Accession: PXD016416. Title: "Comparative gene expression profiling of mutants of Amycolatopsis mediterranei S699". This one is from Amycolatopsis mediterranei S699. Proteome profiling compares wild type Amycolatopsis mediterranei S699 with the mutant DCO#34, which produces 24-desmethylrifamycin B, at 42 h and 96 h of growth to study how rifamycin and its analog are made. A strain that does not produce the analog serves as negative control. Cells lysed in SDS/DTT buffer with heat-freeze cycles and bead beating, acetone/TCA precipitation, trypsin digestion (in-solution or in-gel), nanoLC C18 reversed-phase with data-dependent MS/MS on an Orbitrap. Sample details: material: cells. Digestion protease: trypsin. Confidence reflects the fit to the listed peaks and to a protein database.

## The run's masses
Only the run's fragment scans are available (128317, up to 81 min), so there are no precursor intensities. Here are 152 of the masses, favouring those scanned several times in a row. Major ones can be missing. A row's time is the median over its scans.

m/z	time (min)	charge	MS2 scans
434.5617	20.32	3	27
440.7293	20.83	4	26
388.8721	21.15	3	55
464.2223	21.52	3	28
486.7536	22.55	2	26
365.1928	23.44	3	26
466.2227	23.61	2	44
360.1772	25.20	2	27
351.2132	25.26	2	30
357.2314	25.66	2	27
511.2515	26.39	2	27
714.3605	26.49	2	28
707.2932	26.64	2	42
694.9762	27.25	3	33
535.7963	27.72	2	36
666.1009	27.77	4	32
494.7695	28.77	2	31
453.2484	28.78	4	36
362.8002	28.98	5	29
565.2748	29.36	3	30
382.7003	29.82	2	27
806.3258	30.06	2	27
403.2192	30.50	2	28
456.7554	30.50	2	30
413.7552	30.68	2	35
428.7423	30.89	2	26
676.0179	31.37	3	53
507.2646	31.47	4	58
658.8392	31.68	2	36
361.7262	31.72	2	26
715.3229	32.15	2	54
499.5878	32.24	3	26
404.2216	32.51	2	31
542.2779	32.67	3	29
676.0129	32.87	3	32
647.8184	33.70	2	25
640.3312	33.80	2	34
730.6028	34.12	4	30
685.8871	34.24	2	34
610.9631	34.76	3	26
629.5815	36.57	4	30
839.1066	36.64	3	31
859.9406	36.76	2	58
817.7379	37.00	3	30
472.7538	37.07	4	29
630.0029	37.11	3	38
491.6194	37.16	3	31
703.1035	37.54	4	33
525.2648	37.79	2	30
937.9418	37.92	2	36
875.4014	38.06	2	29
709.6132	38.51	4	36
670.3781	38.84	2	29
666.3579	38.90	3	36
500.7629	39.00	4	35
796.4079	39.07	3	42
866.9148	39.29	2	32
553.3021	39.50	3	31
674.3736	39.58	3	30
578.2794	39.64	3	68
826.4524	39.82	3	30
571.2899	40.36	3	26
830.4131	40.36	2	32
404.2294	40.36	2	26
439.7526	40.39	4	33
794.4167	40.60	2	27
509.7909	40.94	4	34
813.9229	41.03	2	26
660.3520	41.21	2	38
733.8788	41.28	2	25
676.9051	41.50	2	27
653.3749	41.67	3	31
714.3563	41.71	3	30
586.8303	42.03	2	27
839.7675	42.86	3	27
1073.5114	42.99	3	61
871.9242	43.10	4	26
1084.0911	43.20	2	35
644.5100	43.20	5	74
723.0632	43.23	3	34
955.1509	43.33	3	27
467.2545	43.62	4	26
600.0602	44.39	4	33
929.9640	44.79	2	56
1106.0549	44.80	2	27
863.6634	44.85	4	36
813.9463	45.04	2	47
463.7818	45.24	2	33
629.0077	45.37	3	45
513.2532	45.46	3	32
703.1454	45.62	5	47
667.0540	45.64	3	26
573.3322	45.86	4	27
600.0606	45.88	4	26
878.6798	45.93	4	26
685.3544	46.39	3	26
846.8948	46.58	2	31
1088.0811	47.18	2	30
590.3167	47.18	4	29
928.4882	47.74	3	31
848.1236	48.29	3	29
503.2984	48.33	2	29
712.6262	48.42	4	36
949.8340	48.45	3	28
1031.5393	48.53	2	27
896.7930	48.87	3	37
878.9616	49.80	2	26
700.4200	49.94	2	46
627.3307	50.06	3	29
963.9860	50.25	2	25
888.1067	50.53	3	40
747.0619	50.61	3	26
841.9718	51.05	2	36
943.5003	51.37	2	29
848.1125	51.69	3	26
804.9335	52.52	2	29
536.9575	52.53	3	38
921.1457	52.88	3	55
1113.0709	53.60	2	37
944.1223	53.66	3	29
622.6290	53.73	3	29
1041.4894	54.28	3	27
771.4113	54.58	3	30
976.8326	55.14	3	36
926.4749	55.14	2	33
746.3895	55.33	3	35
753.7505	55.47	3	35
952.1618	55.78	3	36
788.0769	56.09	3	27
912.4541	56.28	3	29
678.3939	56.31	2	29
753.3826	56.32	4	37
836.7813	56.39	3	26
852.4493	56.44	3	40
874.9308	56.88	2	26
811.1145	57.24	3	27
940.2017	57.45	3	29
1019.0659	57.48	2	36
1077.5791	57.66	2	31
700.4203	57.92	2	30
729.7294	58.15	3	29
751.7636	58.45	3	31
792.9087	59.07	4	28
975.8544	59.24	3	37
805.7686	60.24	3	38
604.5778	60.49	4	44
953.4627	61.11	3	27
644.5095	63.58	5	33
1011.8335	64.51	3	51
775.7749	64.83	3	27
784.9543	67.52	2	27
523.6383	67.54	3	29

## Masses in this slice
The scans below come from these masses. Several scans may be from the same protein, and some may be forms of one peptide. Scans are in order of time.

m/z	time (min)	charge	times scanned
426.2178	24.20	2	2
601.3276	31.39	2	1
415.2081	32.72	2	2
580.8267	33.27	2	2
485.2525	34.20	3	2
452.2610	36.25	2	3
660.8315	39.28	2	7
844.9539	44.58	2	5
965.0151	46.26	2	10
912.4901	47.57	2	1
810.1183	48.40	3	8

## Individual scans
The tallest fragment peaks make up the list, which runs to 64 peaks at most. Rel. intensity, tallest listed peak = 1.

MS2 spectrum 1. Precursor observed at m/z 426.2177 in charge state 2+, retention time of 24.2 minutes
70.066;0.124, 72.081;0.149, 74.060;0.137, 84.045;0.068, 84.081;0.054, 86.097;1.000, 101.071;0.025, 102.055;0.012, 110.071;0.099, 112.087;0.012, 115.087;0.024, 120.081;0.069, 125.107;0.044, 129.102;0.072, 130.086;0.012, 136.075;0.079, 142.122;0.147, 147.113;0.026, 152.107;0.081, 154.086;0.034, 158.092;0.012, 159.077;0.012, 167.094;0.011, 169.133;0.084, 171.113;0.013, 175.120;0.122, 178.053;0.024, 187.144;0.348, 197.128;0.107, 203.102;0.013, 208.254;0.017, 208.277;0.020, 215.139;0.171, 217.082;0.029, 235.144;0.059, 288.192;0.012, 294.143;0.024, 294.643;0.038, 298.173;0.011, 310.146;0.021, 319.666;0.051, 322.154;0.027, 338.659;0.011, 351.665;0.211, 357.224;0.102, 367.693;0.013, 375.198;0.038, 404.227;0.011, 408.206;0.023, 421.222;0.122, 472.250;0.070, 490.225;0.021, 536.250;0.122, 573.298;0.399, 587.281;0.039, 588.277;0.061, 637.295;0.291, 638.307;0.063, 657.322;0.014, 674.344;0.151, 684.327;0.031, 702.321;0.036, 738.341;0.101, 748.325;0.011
Sequence: LTTDVM(ox)R
Confidence: high, 99%
Other possibilities: none in contention
Assigned peaks: 72.081 -> immonium V; 74.060 -> immonium T; 86.097 -> immonium L/I; 112.087 -> immonium R-NH3; 158.092 -> y(1)-NH3; 175.120 -> y(1); 187.144 -> a(2); 197.128 -> b(2)-H2O; 203.102 -> int. TT; 215.139 -> b(2); 217.082 -> int. TD; 288.192 -> a(3); 298.173 -> b(3)-H2O; 310.146 -> y(5)-H2O++; 322.154 -> y(2); 357.224 -> y(3)-CH4SO; 421.222 -> y(3); 472.250 -> y(4)-CH4SO; 536.250 -> y(4); 573.298 -> y(5)-CH4SO; 637.295 -> y(5); 674.344 -> y(6)-CH4SO; 738.341 -> y(6)

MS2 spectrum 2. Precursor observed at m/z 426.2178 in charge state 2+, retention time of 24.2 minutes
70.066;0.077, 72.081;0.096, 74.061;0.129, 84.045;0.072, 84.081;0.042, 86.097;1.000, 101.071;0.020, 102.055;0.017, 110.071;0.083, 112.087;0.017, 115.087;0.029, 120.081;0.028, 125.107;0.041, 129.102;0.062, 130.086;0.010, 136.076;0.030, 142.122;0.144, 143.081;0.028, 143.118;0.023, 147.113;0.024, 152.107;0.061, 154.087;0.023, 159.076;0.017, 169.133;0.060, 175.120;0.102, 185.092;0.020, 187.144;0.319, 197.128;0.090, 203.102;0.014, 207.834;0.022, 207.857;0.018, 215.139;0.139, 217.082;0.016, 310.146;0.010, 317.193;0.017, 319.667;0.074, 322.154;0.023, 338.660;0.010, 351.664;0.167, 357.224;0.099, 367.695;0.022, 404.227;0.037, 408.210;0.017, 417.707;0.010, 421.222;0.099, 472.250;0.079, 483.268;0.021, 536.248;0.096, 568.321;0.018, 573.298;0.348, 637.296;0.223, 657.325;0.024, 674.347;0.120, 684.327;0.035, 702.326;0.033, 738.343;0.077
The same precursor as scan 1 and at about the same time. Recurring here: scan 1's b(2), y(1), y(2), y(3), y(4), y(5) and y(6).
Sequence: LTTDVM(ox)R
Confidence: high, 99%
Other possibilities: none in contention
Assigned peaks: 72.081 -> immonium V; 74.061 -> immonium T; 86.097 -> immonium L/I; 112.087 -> immonium R-NH3; 175.120 -> y(1); 185.092 -> int. TT-H2O; 187.144 -> a(2); 197.128 -> b(2)-H2O; 203.102 -> int. TT; 215.139 -> b(2); 217.082 -> int. TD; 310.146 -> y(5)-H2O++; 322.154 -> y(2); 357.224 -> y(3)-CH4SO; 417.707 -> parent-NH3++; 421.222 -> y(3); 472.250 -> y(4)-CH4SO; 536.248 -> y(4); 573.298 -> y(5)-CH4SO; 637.296 -> y(5); 674.347 -> y(6)-CH4SO; 738.343 -> y(6)

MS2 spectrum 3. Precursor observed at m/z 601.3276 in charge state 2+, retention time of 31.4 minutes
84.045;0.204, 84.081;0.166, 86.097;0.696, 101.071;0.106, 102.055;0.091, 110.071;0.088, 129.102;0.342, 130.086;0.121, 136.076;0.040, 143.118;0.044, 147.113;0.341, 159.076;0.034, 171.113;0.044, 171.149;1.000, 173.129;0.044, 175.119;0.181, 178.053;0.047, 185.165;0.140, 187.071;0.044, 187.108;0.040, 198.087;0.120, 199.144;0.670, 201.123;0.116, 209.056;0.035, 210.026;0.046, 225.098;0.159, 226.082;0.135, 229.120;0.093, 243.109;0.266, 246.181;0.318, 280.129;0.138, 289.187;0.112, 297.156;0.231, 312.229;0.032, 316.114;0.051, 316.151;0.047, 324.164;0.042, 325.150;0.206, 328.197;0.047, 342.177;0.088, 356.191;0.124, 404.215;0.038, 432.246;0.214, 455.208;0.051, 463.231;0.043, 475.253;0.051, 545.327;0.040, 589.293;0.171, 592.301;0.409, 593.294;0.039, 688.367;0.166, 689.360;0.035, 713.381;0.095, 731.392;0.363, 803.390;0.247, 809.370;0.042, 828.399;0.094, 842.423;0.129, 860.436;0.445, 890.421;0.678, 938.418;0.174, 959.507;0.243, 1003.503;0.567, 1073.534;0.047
Sequence: VVISDVNADAAK
Confidence: high, 99%
Other possibilities: none in contention
Assigned peaks: 84.081 -> immonium K-NH3; 86.097 -> immonium L/I; 129.102 -> y(1)-H2O; 130.086 -> y(1)-NH3; 147.113 -> y(1); 159.076 -> int. AD-CO; 171.149 -> a(2); 187.071 -> int. AD; 199.144 -> b(2); 201.123 -> y(2)-NH3; 289.187 -> y(3); 312.229 -> b(3); 316.151 -> int. ISD; 404.215 -> y(4); 475.253 -> y(5); 589.293 -> y(6); 688.367 -> y(7); 803.390 -> y(8); 890.421 -> y(9); 1003.503 -> y(10)
Probably co-isolated: QNVEEGLGEVK, 2+, precursor 601.30. Ions: 243.109 -> b(2); 246.181 -> y(2); 342.177 -> b(3); 432.246 -> y(4); 545.327 -> y(5); 731.392 -> y(7); 860.436 -> y(8); 959.507 -> y(9)

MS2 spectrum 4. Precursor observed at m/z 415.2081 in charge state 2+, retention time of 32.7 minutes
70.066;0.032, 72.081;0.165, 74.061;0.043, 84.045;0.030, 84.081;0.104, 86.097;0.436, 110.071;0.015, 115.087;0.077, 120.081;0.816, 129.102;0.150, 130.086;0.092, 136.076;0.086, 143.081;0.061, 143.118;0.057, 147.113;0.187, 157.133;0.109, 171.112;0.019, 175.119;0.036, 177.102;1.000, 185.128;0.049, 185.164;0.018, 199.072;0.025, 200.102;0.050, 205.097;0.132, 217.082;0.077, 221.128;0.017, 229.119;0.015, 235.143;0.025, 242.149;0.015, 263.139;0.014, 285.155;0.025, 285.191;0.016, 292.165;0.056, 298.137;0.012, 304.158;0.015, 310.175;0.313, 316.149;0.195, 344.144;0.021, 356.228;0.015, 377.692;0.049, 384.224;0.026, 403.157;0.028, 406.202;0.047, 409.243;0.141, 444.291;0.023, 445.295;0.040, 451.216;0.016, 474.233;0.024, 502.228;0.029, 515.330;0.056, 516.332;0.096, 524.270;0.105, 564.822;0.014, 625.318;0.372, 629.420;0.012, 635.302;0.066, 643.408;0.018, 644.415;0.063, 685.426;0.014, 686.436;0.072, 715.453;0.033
Sequence: GFTDVYK
Confidence: high, 99%
Other possibilities: none in contention
Assigned peaks: 72.081 -> immonium V; 74.061 -> immonium T; 84.081 -> immonium K-NH3; 120.081 -> immonium F; 129.102 -> y(1)-H2O; 130.086 -> y(1)-NH3; 136.076 -> immonium Y; 147.113 -> y(1); 177.102 -> a(2); 199.072 -> int. TD-H2O; 205.097 -> b(2); 217.082 -> int. TD; 235.143 -> int. VY-CO; 263.139 -> int. VY; 292.165 -> y(2)-H2O; 298.137 -> int. TDV-H2O; 304.158 -> y(5)-H2O++; 310.175 -> y(2); 316.149 -> int. TDV; 377.692 -> y(6)-H2O++; 403.157 -> b(4)-H2O; 406.202 -> parent-H2O++; 409.243 -> y(3); 502.228 -> b(5)-H2O; 524.270 -> y(4); 625.318 -> y(5)
Probably co-isolated: AAGLAAVVR, 2+, precursor 414.26. Ions: 143.081 -> b(2); 175.119 -> y(1); 200.102 -> b(3); 384.224 -> b(5); 444.291 -> y(4); 515.330 -> y(5)

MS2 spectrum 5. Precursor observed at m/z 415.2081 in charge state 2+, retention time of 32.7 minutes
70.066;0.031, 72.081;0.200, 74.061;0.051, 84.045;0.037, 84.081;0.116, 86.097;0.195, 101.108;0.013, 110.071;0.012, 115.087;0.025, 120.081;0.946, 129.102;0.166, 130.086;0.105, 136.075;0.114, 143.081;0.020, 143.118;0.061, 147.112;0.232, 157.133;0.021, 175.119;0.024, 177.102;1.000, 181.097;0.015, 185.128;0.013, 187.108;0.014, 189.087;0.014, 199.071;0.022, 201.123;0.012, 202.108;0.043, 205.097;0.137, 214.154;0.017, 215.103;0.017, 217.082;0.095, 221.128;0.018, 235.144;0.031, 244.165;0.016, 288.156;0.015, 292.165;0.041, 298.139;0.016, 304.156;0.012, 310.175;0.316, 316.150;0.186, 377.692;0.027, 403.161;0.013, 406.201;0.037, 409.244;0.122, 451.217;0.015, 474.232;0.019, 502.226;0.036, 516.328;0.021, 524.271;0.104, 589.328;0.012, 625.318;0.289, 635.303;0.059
Same precursor as scan 4 and at about the same time. The peaks in common include that scan's b(2), y(1), y(2), y(3), y(4) and y(5).
Sequence: GFTDVYK
Confidence: high, 99%
Other possibilities: none in contention
Assigned peaks: 72.081 -> immonium V; 74.061 -> immonium T; 84.081 -> immonium K-NH3; 101.108 -> immonium K; 120.081 -> immonium F; 129.102 -> y(1)-H2O; 130.086 -> y(1)-NH3; 136.075 -> immonium Y; 147.112 -> y(1); 177.102 -> a(2); 187.108 -> int. DV-CO; 189.087 -> int. TD-CO; 199.071 -> int. TD-H2O; 205.097 -> b(2); 215.103 -> int. DV; 217.082 -> int. TD; 292.165 -> y(2)-H2O; 298.139 -> int. TDV-H2O; 304.156 -> y(5)-H2O++; 310.175 -> y(2); 316.150 -> int. TDV; 377.692 -> y(6)-H2O++; 403.161 -> b(4)-H2O; 406.201 -> parent-H2O++; 409.244 -> y(3); 502.226 -> b(5)-H2O; 524.271 -> y(4); 625.318 -> y(5)

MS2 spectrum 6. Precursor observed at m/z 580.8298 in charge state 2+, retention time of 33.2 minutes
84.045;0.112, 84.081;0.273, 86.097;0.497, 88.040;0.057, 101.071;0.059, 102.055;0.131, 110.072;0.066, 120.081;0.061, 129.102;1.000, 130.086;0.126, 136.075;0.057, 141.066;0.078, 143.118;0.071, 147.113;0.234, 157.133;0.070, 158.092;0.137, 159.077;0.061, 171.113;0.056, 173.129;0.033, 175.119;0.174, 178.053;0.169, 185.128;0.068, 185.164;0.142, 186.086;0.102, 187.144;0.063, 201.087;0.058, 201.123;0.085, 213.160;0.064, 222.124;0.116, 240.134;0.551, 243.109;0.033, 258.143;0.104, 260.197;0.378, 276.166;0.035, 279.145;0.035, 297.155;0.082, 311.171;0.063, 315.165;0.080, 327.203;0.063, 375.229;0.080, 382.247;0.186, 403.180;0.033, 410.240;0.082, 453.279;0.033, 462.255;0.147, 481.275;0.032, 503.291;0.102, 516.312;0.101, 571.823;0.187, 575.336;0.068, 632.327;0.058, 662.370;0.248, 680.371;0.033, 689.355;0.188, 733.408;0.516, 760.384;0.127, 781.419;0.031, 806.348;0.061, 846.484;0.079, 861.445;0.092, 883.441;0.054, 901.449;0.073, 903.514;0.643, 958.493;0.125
Sequence: EKGIASISDLK
Confidence: high, 99%
Other possibilities: none in contention
Assigned peaks: 84.045 -> immonium E-H2O; 84.081 -> immonium K-NH3; 86.097 -> immonium L/I; 88.040 -> immonium D; 102.055 -> a(1); 129.102 -> y(1)-H2O; 130.086 -> y(1)-NH3; 141.066 -> int. AS-H2O; 143.118 -> int. GI-CO; 147.113 -> y(1); 157.133 -> int. IA-CO; 159.077 -> int. AS; 171.113 -> int. GI; 173.129 -> int. SI-CO; 185.128 -> int. IA; 201.123 -> int. SI; 240.134 -> b(2)-H2O; 258.143 -> b(2); 260.197 -> y(2); 297.155 -> b(3)-H2O; 315.165 -> b(3); 403.180 -> int. SISD; 410.240 -> b(4)-H2O; 462.255 -> y(4); 481.275 -> b(5)-H2O; 516.312 -> y(10)++; 571.823 -> parent-H2O++; 575.336 -> y(5); 662.370 -> y(6); 733.408 -> y(7); 846.484 -> y(8); 883.441 -> b(9)-H2O; 903.514 -> y(9)

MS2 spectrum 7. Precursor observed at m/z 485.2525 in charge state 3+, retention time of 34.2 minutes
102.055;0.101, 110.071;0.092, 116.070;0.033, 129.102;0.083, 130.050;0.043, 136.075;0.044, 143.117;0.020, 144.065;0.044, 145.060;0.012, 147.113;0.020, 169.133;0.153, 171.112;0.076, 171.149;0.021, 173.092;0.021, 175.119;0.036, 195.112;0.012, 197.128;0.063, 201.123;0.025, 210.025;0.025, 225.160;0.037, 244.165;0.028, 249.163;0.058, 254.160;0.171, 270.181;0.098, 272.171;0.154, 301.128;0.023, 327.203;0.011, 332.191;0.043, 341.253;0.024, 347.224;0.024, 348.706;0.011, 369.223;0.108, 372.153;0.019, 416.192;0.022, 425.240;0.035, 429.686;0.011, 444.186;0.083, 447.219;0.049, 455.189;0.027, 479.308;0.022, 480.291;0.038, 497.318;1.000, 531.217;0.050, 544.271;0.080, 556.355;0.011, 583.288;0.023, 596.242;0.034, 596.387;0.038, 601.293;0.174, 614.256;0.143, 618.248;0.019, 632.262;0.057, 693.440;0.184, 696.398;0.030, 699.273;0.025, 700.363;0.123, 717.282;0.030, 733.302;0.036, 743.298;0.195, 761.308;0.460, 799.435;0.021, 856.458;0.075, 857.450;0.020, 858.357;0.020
Sequence: (ac)-TYHSTEPVPRPK
Confidence: high, 99%
Other possibilities: none in contention
Assigned peaks: 102.055 -> immonium E; 110.071 -> immonium H; 116.070 -> a(1); 129.102 -> y(1)-H2O; 136.075 -> immonium Y; 144.065 -> b(1); 147.113 -> y(1); 169.133 -> int. PV-CO; 197.128 -> int. PV; 244.165 -> y(2); 249.163 -> y(4)++; 254.160 -> int. PR; 301.128 -> int. YH; 347.224 -> y(6)++; 372.153 -> b(6)-H2O++; 416.192 -> a(3); 429.686 -> b(7)++; 444.186 -> b(3); 455.189 -> int. HSTE; 479.308 -> y(4)-H2O; 480.291 -> y(4)-NH3; 497.318 -> y(4); 531.217 -> b(4); 596.387 -> y(5); 614.256 -> b(5)-H2O; 632.262 -> b(5); 693.440 -> y(6); 743.298 -> b(6)-H2O; 761.308 -> b(6); 858.357 -> b(7)

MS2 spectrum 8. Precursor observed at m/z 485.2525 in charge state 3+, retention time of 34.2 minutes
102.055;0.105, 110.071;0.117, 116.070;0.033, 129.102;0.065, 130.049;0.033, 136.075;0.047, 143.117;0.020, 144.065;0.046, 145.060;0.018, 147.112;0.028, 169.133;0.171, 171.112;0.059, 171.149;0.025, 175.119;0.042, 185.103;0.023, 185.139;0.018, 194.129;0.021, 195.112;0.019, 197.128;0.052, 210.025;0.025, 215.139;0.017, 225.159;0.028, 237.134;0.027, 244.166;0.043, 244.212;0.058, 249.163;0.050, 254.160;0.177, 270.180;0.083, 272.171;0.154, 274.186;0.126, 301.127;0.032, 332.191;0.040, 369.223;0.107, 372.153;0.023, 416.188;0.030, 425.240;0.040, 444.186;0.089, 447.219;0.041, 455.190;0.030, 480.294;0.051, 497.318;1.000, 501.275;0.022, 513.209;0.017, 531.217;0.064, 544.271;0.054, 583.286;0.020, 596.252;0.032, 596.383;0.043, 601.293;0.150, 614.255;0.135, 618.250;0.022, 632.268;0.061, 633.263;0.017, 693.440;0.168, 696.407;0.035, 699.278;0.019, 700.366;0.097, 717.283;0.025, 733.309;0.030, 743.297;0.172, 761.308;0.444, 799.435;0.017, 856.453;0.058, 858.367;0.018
Same precursor as scan 7 and at about the same time. The peaks in common include that scan's b(6), b(7), y(1), y(2), y(4), y(4)++, y(5) and y(6).
Sequence: (ac)-TYHSTEPVPRPK
Confidence: high, 99%
Other possibilities: none in contention
Assigned peaks: 102.055 -> immonium E; 110.071 -> immonium H; 116.070 -> a(1); 129.102 -> y(1)-H2O; 136.075 -> immonium Y; 144.065 -> b(1); 147.112 -> y(1); 169.133 -> int. PV-CO; 197.128 -> int. PV; 244.166 -> y(2); 249.163 -> y(4)++; 254.160 -> int. PR; 301.127 -> int. YH; 372.153 -> b(6)-H2O++; 416.188 -> a(3); 444.186 -> b(3); 455.190 -> int. HSTE; 480.294 -> y(4)-NH3; 497.318 -> y(4); 513.209 -> b(4)-H2O; 531.217 -> b(4); 596.383 -> y(5); 614.255 -> b(5)-H2O; 632.268 -> b(5); 693.440 -> y(6); 733.309 -> a(6); 743.297 -> b(6)-H2O; 761.308 -> b(6); 858.367 -> b(7)

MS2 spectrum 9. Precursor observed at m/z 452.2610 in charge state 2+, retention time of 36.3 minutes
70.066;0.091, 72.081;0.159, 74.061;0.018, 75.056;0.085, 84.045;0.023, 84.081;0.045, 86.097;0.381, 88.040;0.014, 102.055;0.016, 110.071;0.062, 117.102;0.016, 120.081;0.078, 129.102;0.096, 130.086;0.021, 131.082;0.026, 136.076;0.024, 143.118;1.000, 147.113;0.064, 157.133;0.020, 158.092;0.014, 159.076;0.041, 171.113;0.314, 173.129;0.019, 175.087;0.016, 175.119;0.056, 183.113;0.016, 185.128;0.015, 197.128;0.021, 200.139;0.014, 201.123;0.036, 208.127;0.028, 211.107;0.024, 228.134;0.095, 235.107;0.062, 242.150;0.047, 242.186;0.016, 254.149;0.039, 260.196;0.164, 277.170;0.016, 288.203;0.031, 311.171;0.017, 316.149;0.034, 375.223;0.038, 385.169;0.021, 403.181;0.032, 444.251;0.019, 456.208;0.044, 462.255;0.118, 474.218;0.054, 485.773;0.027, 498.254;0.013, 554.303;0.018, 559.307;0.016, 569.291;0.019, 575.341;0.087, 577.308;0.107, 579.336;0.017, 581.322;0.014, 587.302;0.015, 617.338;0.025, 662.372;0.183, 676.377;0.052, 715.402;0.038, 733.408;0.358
Against scan 6, this peptide measures about 257.14 Da lighter. The peaks in common include that scan's y(1), y(2), y(4), y(5), y(6) and y(7).
Sequence: GIASISDLK
Confidence: high, 99%
Other possibilities: none in contention
Assigned peaks: 84.081 -> immonium K-NH3; 86.097 -> immonium L/I; 88.040 -> immonium D; 129.102 -> y(1)-H2O; 130.086 -> y(1)-NH3; 131.082 -> int. AS-CO; 143.118 -> a(2); 147.113 -> y(1); 157.133 -> int. IA-CO; 159.076 -> int. AS; 171.113 -> b(2); 173.129 -> int. SI-CO; 183.113 -> int. SI-H2O; 185.128 -> int. IA; 201.123 -> int. SI; 242.150 -> b(3); 242.186 -> y(2)-H2O; 260.196 -> y(2); 311.171 -> b(4)-H2O; 316.149 -> int. ISD; 375.223 -> y(3); 403.181 -> int. SISD; 462.255 -> y(4); 575.341 -> y(5); 662.372 -> y(6); 715.402 -> y(7)-H2O; 733.408 -> y(7)

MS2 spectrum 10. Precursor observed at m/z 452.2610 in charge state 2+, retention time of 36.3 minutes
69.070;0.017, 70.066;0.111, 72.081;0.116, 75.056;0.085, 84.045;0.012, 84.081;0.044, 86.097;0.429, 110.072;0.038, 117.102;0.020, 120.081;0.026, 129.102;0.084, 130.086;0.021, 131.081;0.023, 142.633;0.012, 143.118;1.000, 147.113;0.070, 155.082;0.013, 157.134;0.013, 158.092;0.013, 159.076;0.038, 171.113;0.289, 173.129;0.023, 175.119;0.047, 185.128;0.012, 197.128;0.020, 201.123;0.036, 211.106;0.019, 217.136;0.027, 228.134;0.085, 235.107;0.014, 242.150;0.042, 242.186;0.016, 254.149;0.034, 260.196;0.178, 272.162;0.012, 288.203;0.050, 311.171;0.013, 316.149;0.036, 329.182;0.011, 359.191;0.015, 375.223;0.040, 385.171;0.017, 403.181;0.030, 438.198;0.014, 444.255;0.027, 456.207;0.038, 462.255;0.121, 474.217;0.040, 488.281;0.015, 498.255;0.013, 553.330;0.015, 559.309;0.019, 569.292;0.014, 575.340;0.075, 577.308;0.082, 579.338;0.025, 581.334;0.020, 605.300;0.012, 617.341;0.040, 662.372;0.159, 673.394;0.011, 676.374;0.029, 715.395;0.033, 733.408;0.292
Same precursor as scan 9 and at about the same time. Recurring here: that scan's b(3), y(1), y(2), y(3), y(4), y(5), y(6) and y(7).
Sequence: GIASISDLK
Confidence: high, 99%
Other possibilities: none in contention
Assigned peaks: 84.081 -> immonium K-NH3; 86.097 -> immonium L/I; 129.102 -> y(1)-H2O; 130.086 -> y(1)-NH3; 131.081 -> int. AS-CO; 143.118 -> a(2); 147.113 -> y(1); 157.134 -> int. IA-CO; 159.076 -> int. AS; 171.113 -> b(2); 173.129 -> int. SI-CO; 185.128 -> int. IA; 201.123 -> int. SI; 242.150 -> b(3); 242.186 -> y(2)-H2O; 254.149 -> int. IAS-H2O; 260.196 -> y(2); 272.162 -> int. IAS; 311.171 -> b(4)-H2O; 316.149 -> int. ISD; 329.182 -> b(4); 359.191 -> int. ASIS; 375.223 -> y(3); 403.181 -> int. SISD; 462.255 -> y(4); 575.340 -> y(5); 662.372 -> y(6); 715.395 -> y(7)-H2O; 733.408 -> y(7)

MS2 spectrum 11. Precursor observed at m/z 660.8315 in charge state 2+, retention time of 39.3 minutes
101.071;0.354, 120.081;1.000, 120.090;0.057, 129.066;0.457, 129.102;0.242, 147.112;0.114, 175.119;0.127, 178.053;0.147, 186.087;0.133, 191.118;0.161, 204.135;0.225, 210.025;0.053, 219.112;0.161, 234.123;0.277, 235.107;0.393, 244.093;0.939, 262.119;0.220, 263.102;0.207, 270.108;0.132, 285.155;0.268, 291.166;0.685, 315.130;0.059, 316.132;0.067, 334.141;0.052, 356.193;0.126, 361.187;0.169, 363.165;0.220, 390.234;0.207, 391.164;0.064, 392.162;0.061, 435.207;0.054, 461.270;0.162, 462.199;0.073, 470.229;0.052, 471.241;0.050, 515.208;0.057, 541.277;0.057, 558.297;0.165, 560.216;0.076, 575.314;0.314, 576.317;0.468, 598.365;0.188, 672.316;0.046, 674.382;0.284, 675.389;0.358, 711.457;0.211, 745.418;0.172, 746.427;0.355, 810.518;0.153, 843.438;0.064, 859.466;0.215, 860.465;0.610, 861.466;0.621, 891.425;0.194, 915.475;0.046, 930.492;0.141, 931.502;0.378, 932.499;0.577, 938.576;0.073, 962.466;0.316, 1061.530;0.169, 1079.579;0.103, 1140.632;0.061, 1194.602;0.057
Sequence: GADFANAVNAVSGK
Confidence: high, 99%
Other possibilities: none in contention
Assigned peaks: 101.071 -> a(2); 120.081 -> immonium F; 129.066 -> b(2); 129.102 -> y(1)-H2O; 147.112 -> y(1); 204.135 -> y(2); 244.093 -> b(3); 285.155 -> int. NAV; 291.166 -> y(3); 334.141 -> int. ADF; 356.193 -> int. ANAV; 363.165 -> a(4); 390.234 -> y(4); 391.164 -> b(4); 461.270 -> y(5); 462.199 -> b(5); 575.314 -> y(6); 674.382 -> y(7); 745.418 -> y(8); 859.466 -> y(9); 930.492 -> y(10)
Probably co-isolated: NFVAGFEPNTAR, 2+, precursor 661.83. Ions: 175.119 -> y(1); 262.119 -> b(2); 361.187 -> b(3); 558.297 -> y(5); 891.425 -> y(8); 962.466 -> y(9); 1061.530 -> y(10)

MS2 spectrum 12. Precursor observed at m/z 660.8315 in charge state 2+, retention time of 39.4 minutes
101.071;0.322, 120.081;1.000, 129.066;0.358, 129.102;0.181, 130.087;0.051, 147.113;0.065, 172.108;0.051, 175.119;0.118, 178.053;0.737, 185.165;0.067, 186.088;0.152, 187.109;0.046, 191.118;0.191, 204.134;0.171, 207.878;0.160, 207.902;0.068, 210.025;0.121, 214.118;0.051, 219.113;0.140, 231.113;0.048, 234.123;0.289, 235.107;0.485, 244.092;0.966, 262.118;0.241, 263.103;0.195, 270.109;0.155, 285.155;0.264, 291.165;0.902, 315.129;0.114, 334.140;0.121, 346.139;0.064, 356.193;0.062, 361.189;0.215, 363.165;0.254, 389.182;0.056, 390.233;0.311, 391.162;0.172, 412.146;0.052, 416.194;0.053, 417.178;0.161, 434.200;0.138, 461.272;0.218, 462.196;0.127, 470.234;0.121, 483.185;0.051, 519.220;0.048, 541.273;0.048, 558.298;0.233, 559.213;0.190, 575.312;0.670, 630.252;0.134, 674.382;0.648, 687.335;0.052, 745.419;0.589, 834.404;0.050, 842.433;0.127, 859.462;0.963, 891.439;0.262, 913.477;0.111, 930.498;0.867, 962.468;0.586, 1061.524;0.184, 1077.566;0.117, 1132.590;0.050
Same precursor as scan 11 and at about the same time. Recurring here: that scan's y(3), y(4), y(5), y(6), y(7), y(8), y(9) and y(10).
Sequence: GADFANAVNAVSGK
Confidence: high, 99%
Other possibilities: none in contention
Assigned peaks: 101.071 -> a(2); 120.081 -> immonium F; 129.066 -> b(2); 129.102 -> y(1)-H2O; 130.087 -> y(1)-NH3; 147.113 -> y(1); 186.088 -> int. AN; 187.109 -> y(2)-NH3; 191.118 -> int. FA-CO; 204.134 -> y(2); 214.118 -> int. VN; 219.113 -> int. FA; 235.107 -> int. DF-CO; 244.092 -> b(3); 263.103 -> int. DF; 285.155 -> int. NAV; 291.165 -> y(3); 334.140 -> int. ADF; 356.193 -> int. ANAV; 363.165 -> a(4); 390.233 -> y(4); 391.162 -> b(4); 434.200 -> a(5); 461.272 -> y(5); 462.196 -> b(5); 559.213 -> b(6)-NH3; 575.312 -> y(6); 630.252 -> b(7)-NH3; 674.382 -> y(7); 745.419 -> y(8); 842.433 -> y(9)-NH3; 859.462 -> y(9); 913.477 -> y(10)-NH3; 930.498 -> y(10); 1077.566 -> y(11)
Probably co-isolated: NFVAGFEPNTAR, 2+, precursor 661.83. Ions: 175.119 -> y(1); 262.118 -> b(2); 361.189 -> b(3); 558.298 -> y(5); 834.404 -> y(7); 962.468 -> y(9)

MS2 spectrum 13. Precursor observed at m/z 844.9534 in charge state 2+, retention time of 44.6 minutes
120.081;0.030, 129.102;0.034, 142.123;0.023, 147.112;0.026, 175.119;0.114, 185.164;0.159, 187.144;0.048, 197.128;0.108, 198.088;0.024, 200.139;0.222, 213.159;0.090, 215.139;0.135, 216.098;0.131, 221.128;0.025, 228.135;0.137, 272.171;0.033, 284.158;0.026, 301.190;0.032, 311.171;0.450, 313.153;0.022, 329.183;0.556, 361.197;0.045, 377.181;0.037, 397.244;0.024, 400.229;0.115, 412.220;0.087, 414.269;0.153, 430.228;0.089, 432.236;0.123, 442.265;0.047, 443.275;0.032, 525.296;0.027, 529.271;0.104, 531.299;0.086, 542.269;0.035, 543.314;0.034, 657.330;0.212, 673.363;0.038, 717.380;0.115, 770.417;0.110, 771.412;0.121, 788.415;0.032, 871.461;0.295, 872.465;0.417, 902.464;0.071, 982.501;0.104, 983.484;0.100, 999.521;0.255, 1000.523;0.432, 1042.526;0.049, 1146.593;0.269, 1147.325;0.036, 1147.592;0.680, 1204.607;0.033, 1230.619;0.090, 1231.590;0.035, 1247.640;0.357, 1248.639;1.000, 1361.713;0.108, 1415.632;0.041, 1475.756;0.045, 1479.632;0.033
Sequence: LTNITFQTIQEAGPR
Confidence: high, 99%
Other possibilities: none in contention
Assigned peaks: 120.081 -> immonium F; 175.119 -> y(1); 187.144 -> a(2); 197.128 -> b(2)-H2O; 198.088 -> int. TN-H2O; 200.139 -> int. NI-CO; 215.139 -> b(2); 216.098 -> int. TN; 228.135 -> int. NI; 272.171 -> y(2); 301.190 -> a(3); 311.171 -> b(3)-H2O; 329.183 -> b(3); 377.181 -> int. TFQ; 400.229 -> y(4); 414.269 -> a(4); 430.228 -> int. TNIT; 442.265 -> b(4); 525.296 -> b(5)-H2O; 529.271 -> y(5); 543.314 -> b(5); 657.330 -> y(6); 673.363 -> b(6)-NH3; 770.417 -> y(7); 788.415 -> y(14)++; 871.461 -> y(8); 902.464 -> b(8)-NH3; 982.501 -> y(9)-NH3; 999.521 -> y(9); 1146.593 -> y(10); 1230.619 -> y(11)-NH3; 1247.640 -> y(11)

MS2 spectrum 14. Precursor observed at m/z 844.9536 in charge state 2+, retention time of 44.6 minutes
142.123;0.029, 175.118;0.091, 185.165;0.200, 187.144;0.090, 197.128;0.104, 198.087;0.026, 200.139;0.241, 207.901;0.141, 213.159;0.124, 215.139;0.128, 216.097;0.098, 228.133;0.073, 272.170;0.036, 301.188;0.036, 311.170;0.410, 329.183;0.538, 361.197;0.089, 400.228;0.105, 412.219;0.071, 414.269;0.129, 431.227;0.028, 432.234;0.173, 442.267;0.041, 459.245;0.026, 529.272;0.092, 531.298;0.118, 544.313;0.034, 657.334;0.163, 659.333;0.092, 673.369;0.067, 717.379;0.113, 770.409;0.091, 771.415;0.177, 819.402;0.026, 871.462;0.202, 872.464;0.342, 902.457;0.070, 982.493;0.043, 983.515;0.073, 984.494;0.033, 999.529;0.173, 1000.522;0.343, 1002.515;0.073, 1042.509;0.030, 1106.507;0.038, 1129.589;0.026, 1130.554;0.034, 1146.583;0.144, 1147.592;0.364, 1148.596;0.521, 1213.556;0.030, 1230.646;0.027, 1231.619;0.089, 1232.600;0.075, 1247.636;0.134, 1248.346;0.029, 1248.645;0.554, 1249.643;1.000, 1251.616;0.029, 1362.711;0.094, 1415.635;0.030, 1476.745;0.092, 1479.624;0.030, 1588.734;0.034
Same precursor as scan 13 and at about the same time. Shared peaks include that scan's y(4), y(5), y(6), y(7), y(8), y(9), y(10) and y(11).
Sequence: LTNITFQTIQEAGPR
Confidence: high, 99%
Other possibilities: none in contention
Assigned peaks: 175.118 -> y(1); 187.144 -> a(2); 197.128 -> b(2)-H2O; 215.139 -> b(2); 272.170 -> y(2); 301.188 -> a(3); 311.170 -> b(3)-H2O; 329.183 -> b(3); 400.228 -> y(4); 414.269 -> a(4); 442.267 -> b(4); 529.272 -> y(5); 657.334 -> y(6); 770.409 -> y(7); 871.462 -> y(8); 902.457 -> b(8)-NH3; 982.493 -> y(9)-NH3; 999.529 -> y(9); 1146.583 -> y(10); 1247.636 -> y(11)

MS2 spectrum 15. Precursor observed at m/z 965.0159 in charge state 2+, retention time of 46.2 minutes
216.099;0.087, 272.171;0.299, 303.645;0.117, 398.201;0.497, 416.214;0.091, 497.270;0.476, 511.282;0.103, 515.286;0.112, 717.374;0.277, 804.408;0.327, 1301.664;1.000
Sequence: SGAVTVIPVDSVSPLTGDSK
Confidence: fairly high, 90%
Other possibilities: none in contention
Assigned peaks: 216.099 -> b(3); 398.201 -> b(5)-H2O; 416.214 -> b(5); 497.270 -> b(6)-H2O; 515.286 -> b(6); 717.374 -> y(7); 804.408 -> y(8); 1301.664 -> y(13)

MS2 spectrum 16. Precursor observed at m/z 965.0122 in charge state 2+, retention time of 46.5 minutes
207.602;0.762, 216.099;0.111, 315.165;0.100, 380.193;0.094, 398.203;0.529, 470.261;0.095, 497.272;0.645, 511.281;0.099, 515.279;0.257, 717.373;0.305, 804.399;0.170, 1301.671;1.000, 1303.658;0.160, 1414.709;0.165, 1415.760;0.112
Same precursor as scan 15 and at about the same time. Shared peaks include scan 15's b(3), b(6), y(7), y(8) and y(13).
Sequence: SGAVTVIPVDSVSPLTGDSK
Confidence: fairly high, 90%
Other possibilities: none in contention
Assigned peaks: 216.099 -> b(3); 315.165 -> b(4); 398.203 -> b(5)-H2O; 497.272 -> b(6)-H2O; 515.279 -> b(6); 717.373 -> y(7); 804.399 -> y(8); 1301.671 -> y(13); 1414.709 -> y(14)

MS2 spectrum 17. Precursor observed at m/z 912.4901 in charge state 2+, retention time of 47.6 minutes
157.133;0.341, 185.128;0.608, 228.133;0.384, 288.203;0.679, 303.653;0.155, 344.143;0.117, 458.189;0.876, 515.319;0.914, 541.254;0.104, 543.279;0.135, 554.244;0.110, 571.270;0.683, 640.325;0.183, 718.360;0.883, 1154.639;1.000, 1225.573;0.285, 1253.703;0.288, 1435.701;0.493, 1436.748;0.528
Sequence: DDLNIVPTENVVPAVTK
Confidence: fairly high, 90%
Other possibilities: none in contention
Assigned peaks: 228.133 -> int. LN; 344.143 -> b(3); 458.189 -> b(4); 515.319 -> y(5); 543.279 -> a(5); 554.244 -> b(5)-NH3; 571.270 -> b(5); 640.325 -> int. PTENVV; 1154.639 -> y(11); 1253.703 -> y(12)

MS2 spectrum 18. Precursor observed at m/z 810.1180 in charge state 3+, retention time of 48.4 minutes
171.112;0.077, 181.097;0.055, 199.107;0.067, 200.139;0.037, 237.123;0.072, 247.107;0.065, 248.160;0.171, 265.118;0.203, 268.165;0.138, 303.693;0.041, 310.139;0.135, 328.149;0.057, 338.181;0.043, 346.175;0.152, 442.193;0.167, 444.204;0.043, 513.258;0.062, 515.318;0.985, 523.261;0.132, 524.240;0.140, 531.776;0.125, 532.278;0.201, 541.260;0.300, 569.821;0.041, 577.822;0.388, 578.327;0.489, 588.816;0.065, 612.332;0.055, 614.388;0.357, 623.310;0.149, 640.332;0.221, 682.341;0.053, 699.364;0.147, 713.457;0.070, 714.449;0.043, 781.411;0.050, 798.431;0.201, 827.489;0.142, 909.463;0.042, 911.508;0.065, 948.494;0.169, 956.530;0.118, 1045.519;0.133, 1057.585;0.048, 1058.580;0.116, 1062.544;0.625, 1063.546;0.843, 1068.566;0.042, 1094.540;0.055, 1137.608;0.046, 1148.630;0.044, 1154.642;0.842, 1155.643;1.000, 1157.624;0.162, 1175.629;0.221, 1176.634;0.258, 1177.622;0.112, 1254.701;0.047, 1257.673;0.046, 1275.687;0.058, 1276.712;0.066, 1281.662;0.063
Against scan 17, this peptide measures about 604.37 Da heavier. The peaks in common include that scan's y(5) and y(11). Shifted by that mass: that scan's b(3) to 948.494 (b(8) here), b(4) to 1062.544 (b(9) here), b(5) to 1175.629 (b(10) here).
Sequence: YTVLKDDLNIVPTENVVPAVTK
Confidence: high, 99%
Other possibilities: none in contention
Assigned peaks: 171.112 -> int. AV; 181.097 -> int. PT-H2O; 199.107 -> int. PT; 237.123 -> a(2); 247.107 -> b(2)-H2O; 248.160 -> y(2); 265.118 -> b(2); 268.165 -> int. VPA; 310.139 -> int. PTE-H2O; 328.149 -> int. PTE; 346.175 -> b(3)-H2O; 442.193 -> int. PTEN; 515.318 -> y(5); 523.261 -> b(9)-NH3++; 531.776 -> b(9)++; 541.260 -> int. PTENV; 577.822 -> y(11)++; 578.327 -> y(11)++ M+1; 614.388 -> y(6); 640.332 -> int. PTENVV; 713.457 -> y(7); 827.489 -> y(8); 948.494 -> b(8); 956.530 -> y(9); 1045.519 -> b(9)-NH3; 1057.585 -> y(10); 1062.544 -> b(9); 1137.608 -> y(11)-NH3; 1154.642 -> y(11); 1155.643 -> y(11) M+1; 1157.624 -> b(10)-H2O; 1175.629 -> b(10); 1176.634 -> b(10) M+1; 1257.673 -> b(11)-NH3

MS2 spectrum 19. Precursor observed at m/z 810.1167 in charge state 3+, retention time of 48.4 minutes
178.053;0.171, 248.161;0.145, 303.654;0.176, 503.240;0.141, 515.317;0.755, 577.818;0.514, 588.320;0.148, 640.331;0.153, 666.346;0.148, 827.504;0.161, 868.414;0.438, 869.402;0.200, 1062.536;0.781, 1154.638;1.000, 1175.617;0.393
Same precursor as scan 18 and at about the same time. Recurring here: scan 18's b(9), b(10), y(2), y(5), y(8), y(11) and y(11)++.
Sequence: YTVLKDDLNIVPTENVVPAVTK
Confidence: fairly high, 90%
Other possibilities: none in contention
Assigned peaks: 248.161 -> y(2); 515.317 -> y(5); 577.818 -> y(11)++; 588.320 -> b(10)++; 640.331 -> int. PTENVV; 827.504 -> y(8); 1062.536 -> b(9); 1154.638 -> y(11); 1175.617 -> b(10)

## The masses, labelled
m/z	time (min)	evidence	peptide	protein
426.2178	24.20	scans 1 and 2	LTTDVM(ox)R	Glycine/betaine ABC transporter periplasmic protein (A0A9R0NQU1)
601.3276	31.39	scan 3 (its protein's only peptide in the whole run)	VVISDVNADAAK	Short-chain dehydrogenase/reductase SDR (A0A9R0NWQ0) (rests on one peptide)
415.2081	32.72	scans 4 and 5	GFTDVYK	Glycine/betaine ABC transporter periplasmic protein (A0A9R0NQU1)
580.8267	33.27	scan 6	EKGIASISDLK	Glycine/betaine ABC transporter periplasmic protein (A0A9R0NQU1)
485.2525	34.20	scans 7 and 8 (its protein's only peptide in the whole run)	(ac)-TYHSTEPVPRPK	Uncharacterized protein (A0A9R0U7I8) (rests on one peptide)
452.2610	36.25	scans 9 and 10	GIASISDLK	Glycine/betaine ABC transporter periplasmic protein (A0A9R0NQU1)
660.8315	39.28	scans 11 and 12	GADFANAVNAVSGK	Glycine/betaine ABC transporter periplasmic protein (A0A9R0NQU1)
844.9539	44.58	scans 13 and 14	LTNITFQTIQEAGPR	Glycine/betaine ABC transporter periplasmic protein (A0A9R0NQU1)
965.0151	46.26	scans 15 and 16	SGAVTVIPVDSVSPLTGDSK	Glycine/betaine ABC transporter periplasmic protein (A0A9R0NQU1)
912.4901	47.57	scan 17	DDLNIVPTENVVPAVTK	Glycine/betaine ABC transporter periplasmic protein (A0A9R0NQU1)
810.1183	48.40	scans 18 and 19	YTVLKDDLNIVPTENVVPAVTK	Glycine/betaine ABC transporter periplasmic protein (A0A9R0NQU1)

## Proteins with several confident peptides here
- Scans 1, 2, 4, 5, 6, 9, 10, 11, 12, 13, 14, 15, 16, 17, 18 and 19: 9 peptides of Glycine/betaine ABC transporter periplasmic protein (RAM_02250, A0A9R0NQU1). These scans cover residues 153-163, 185-206, 212-253 and 260-280 of its 306 residues.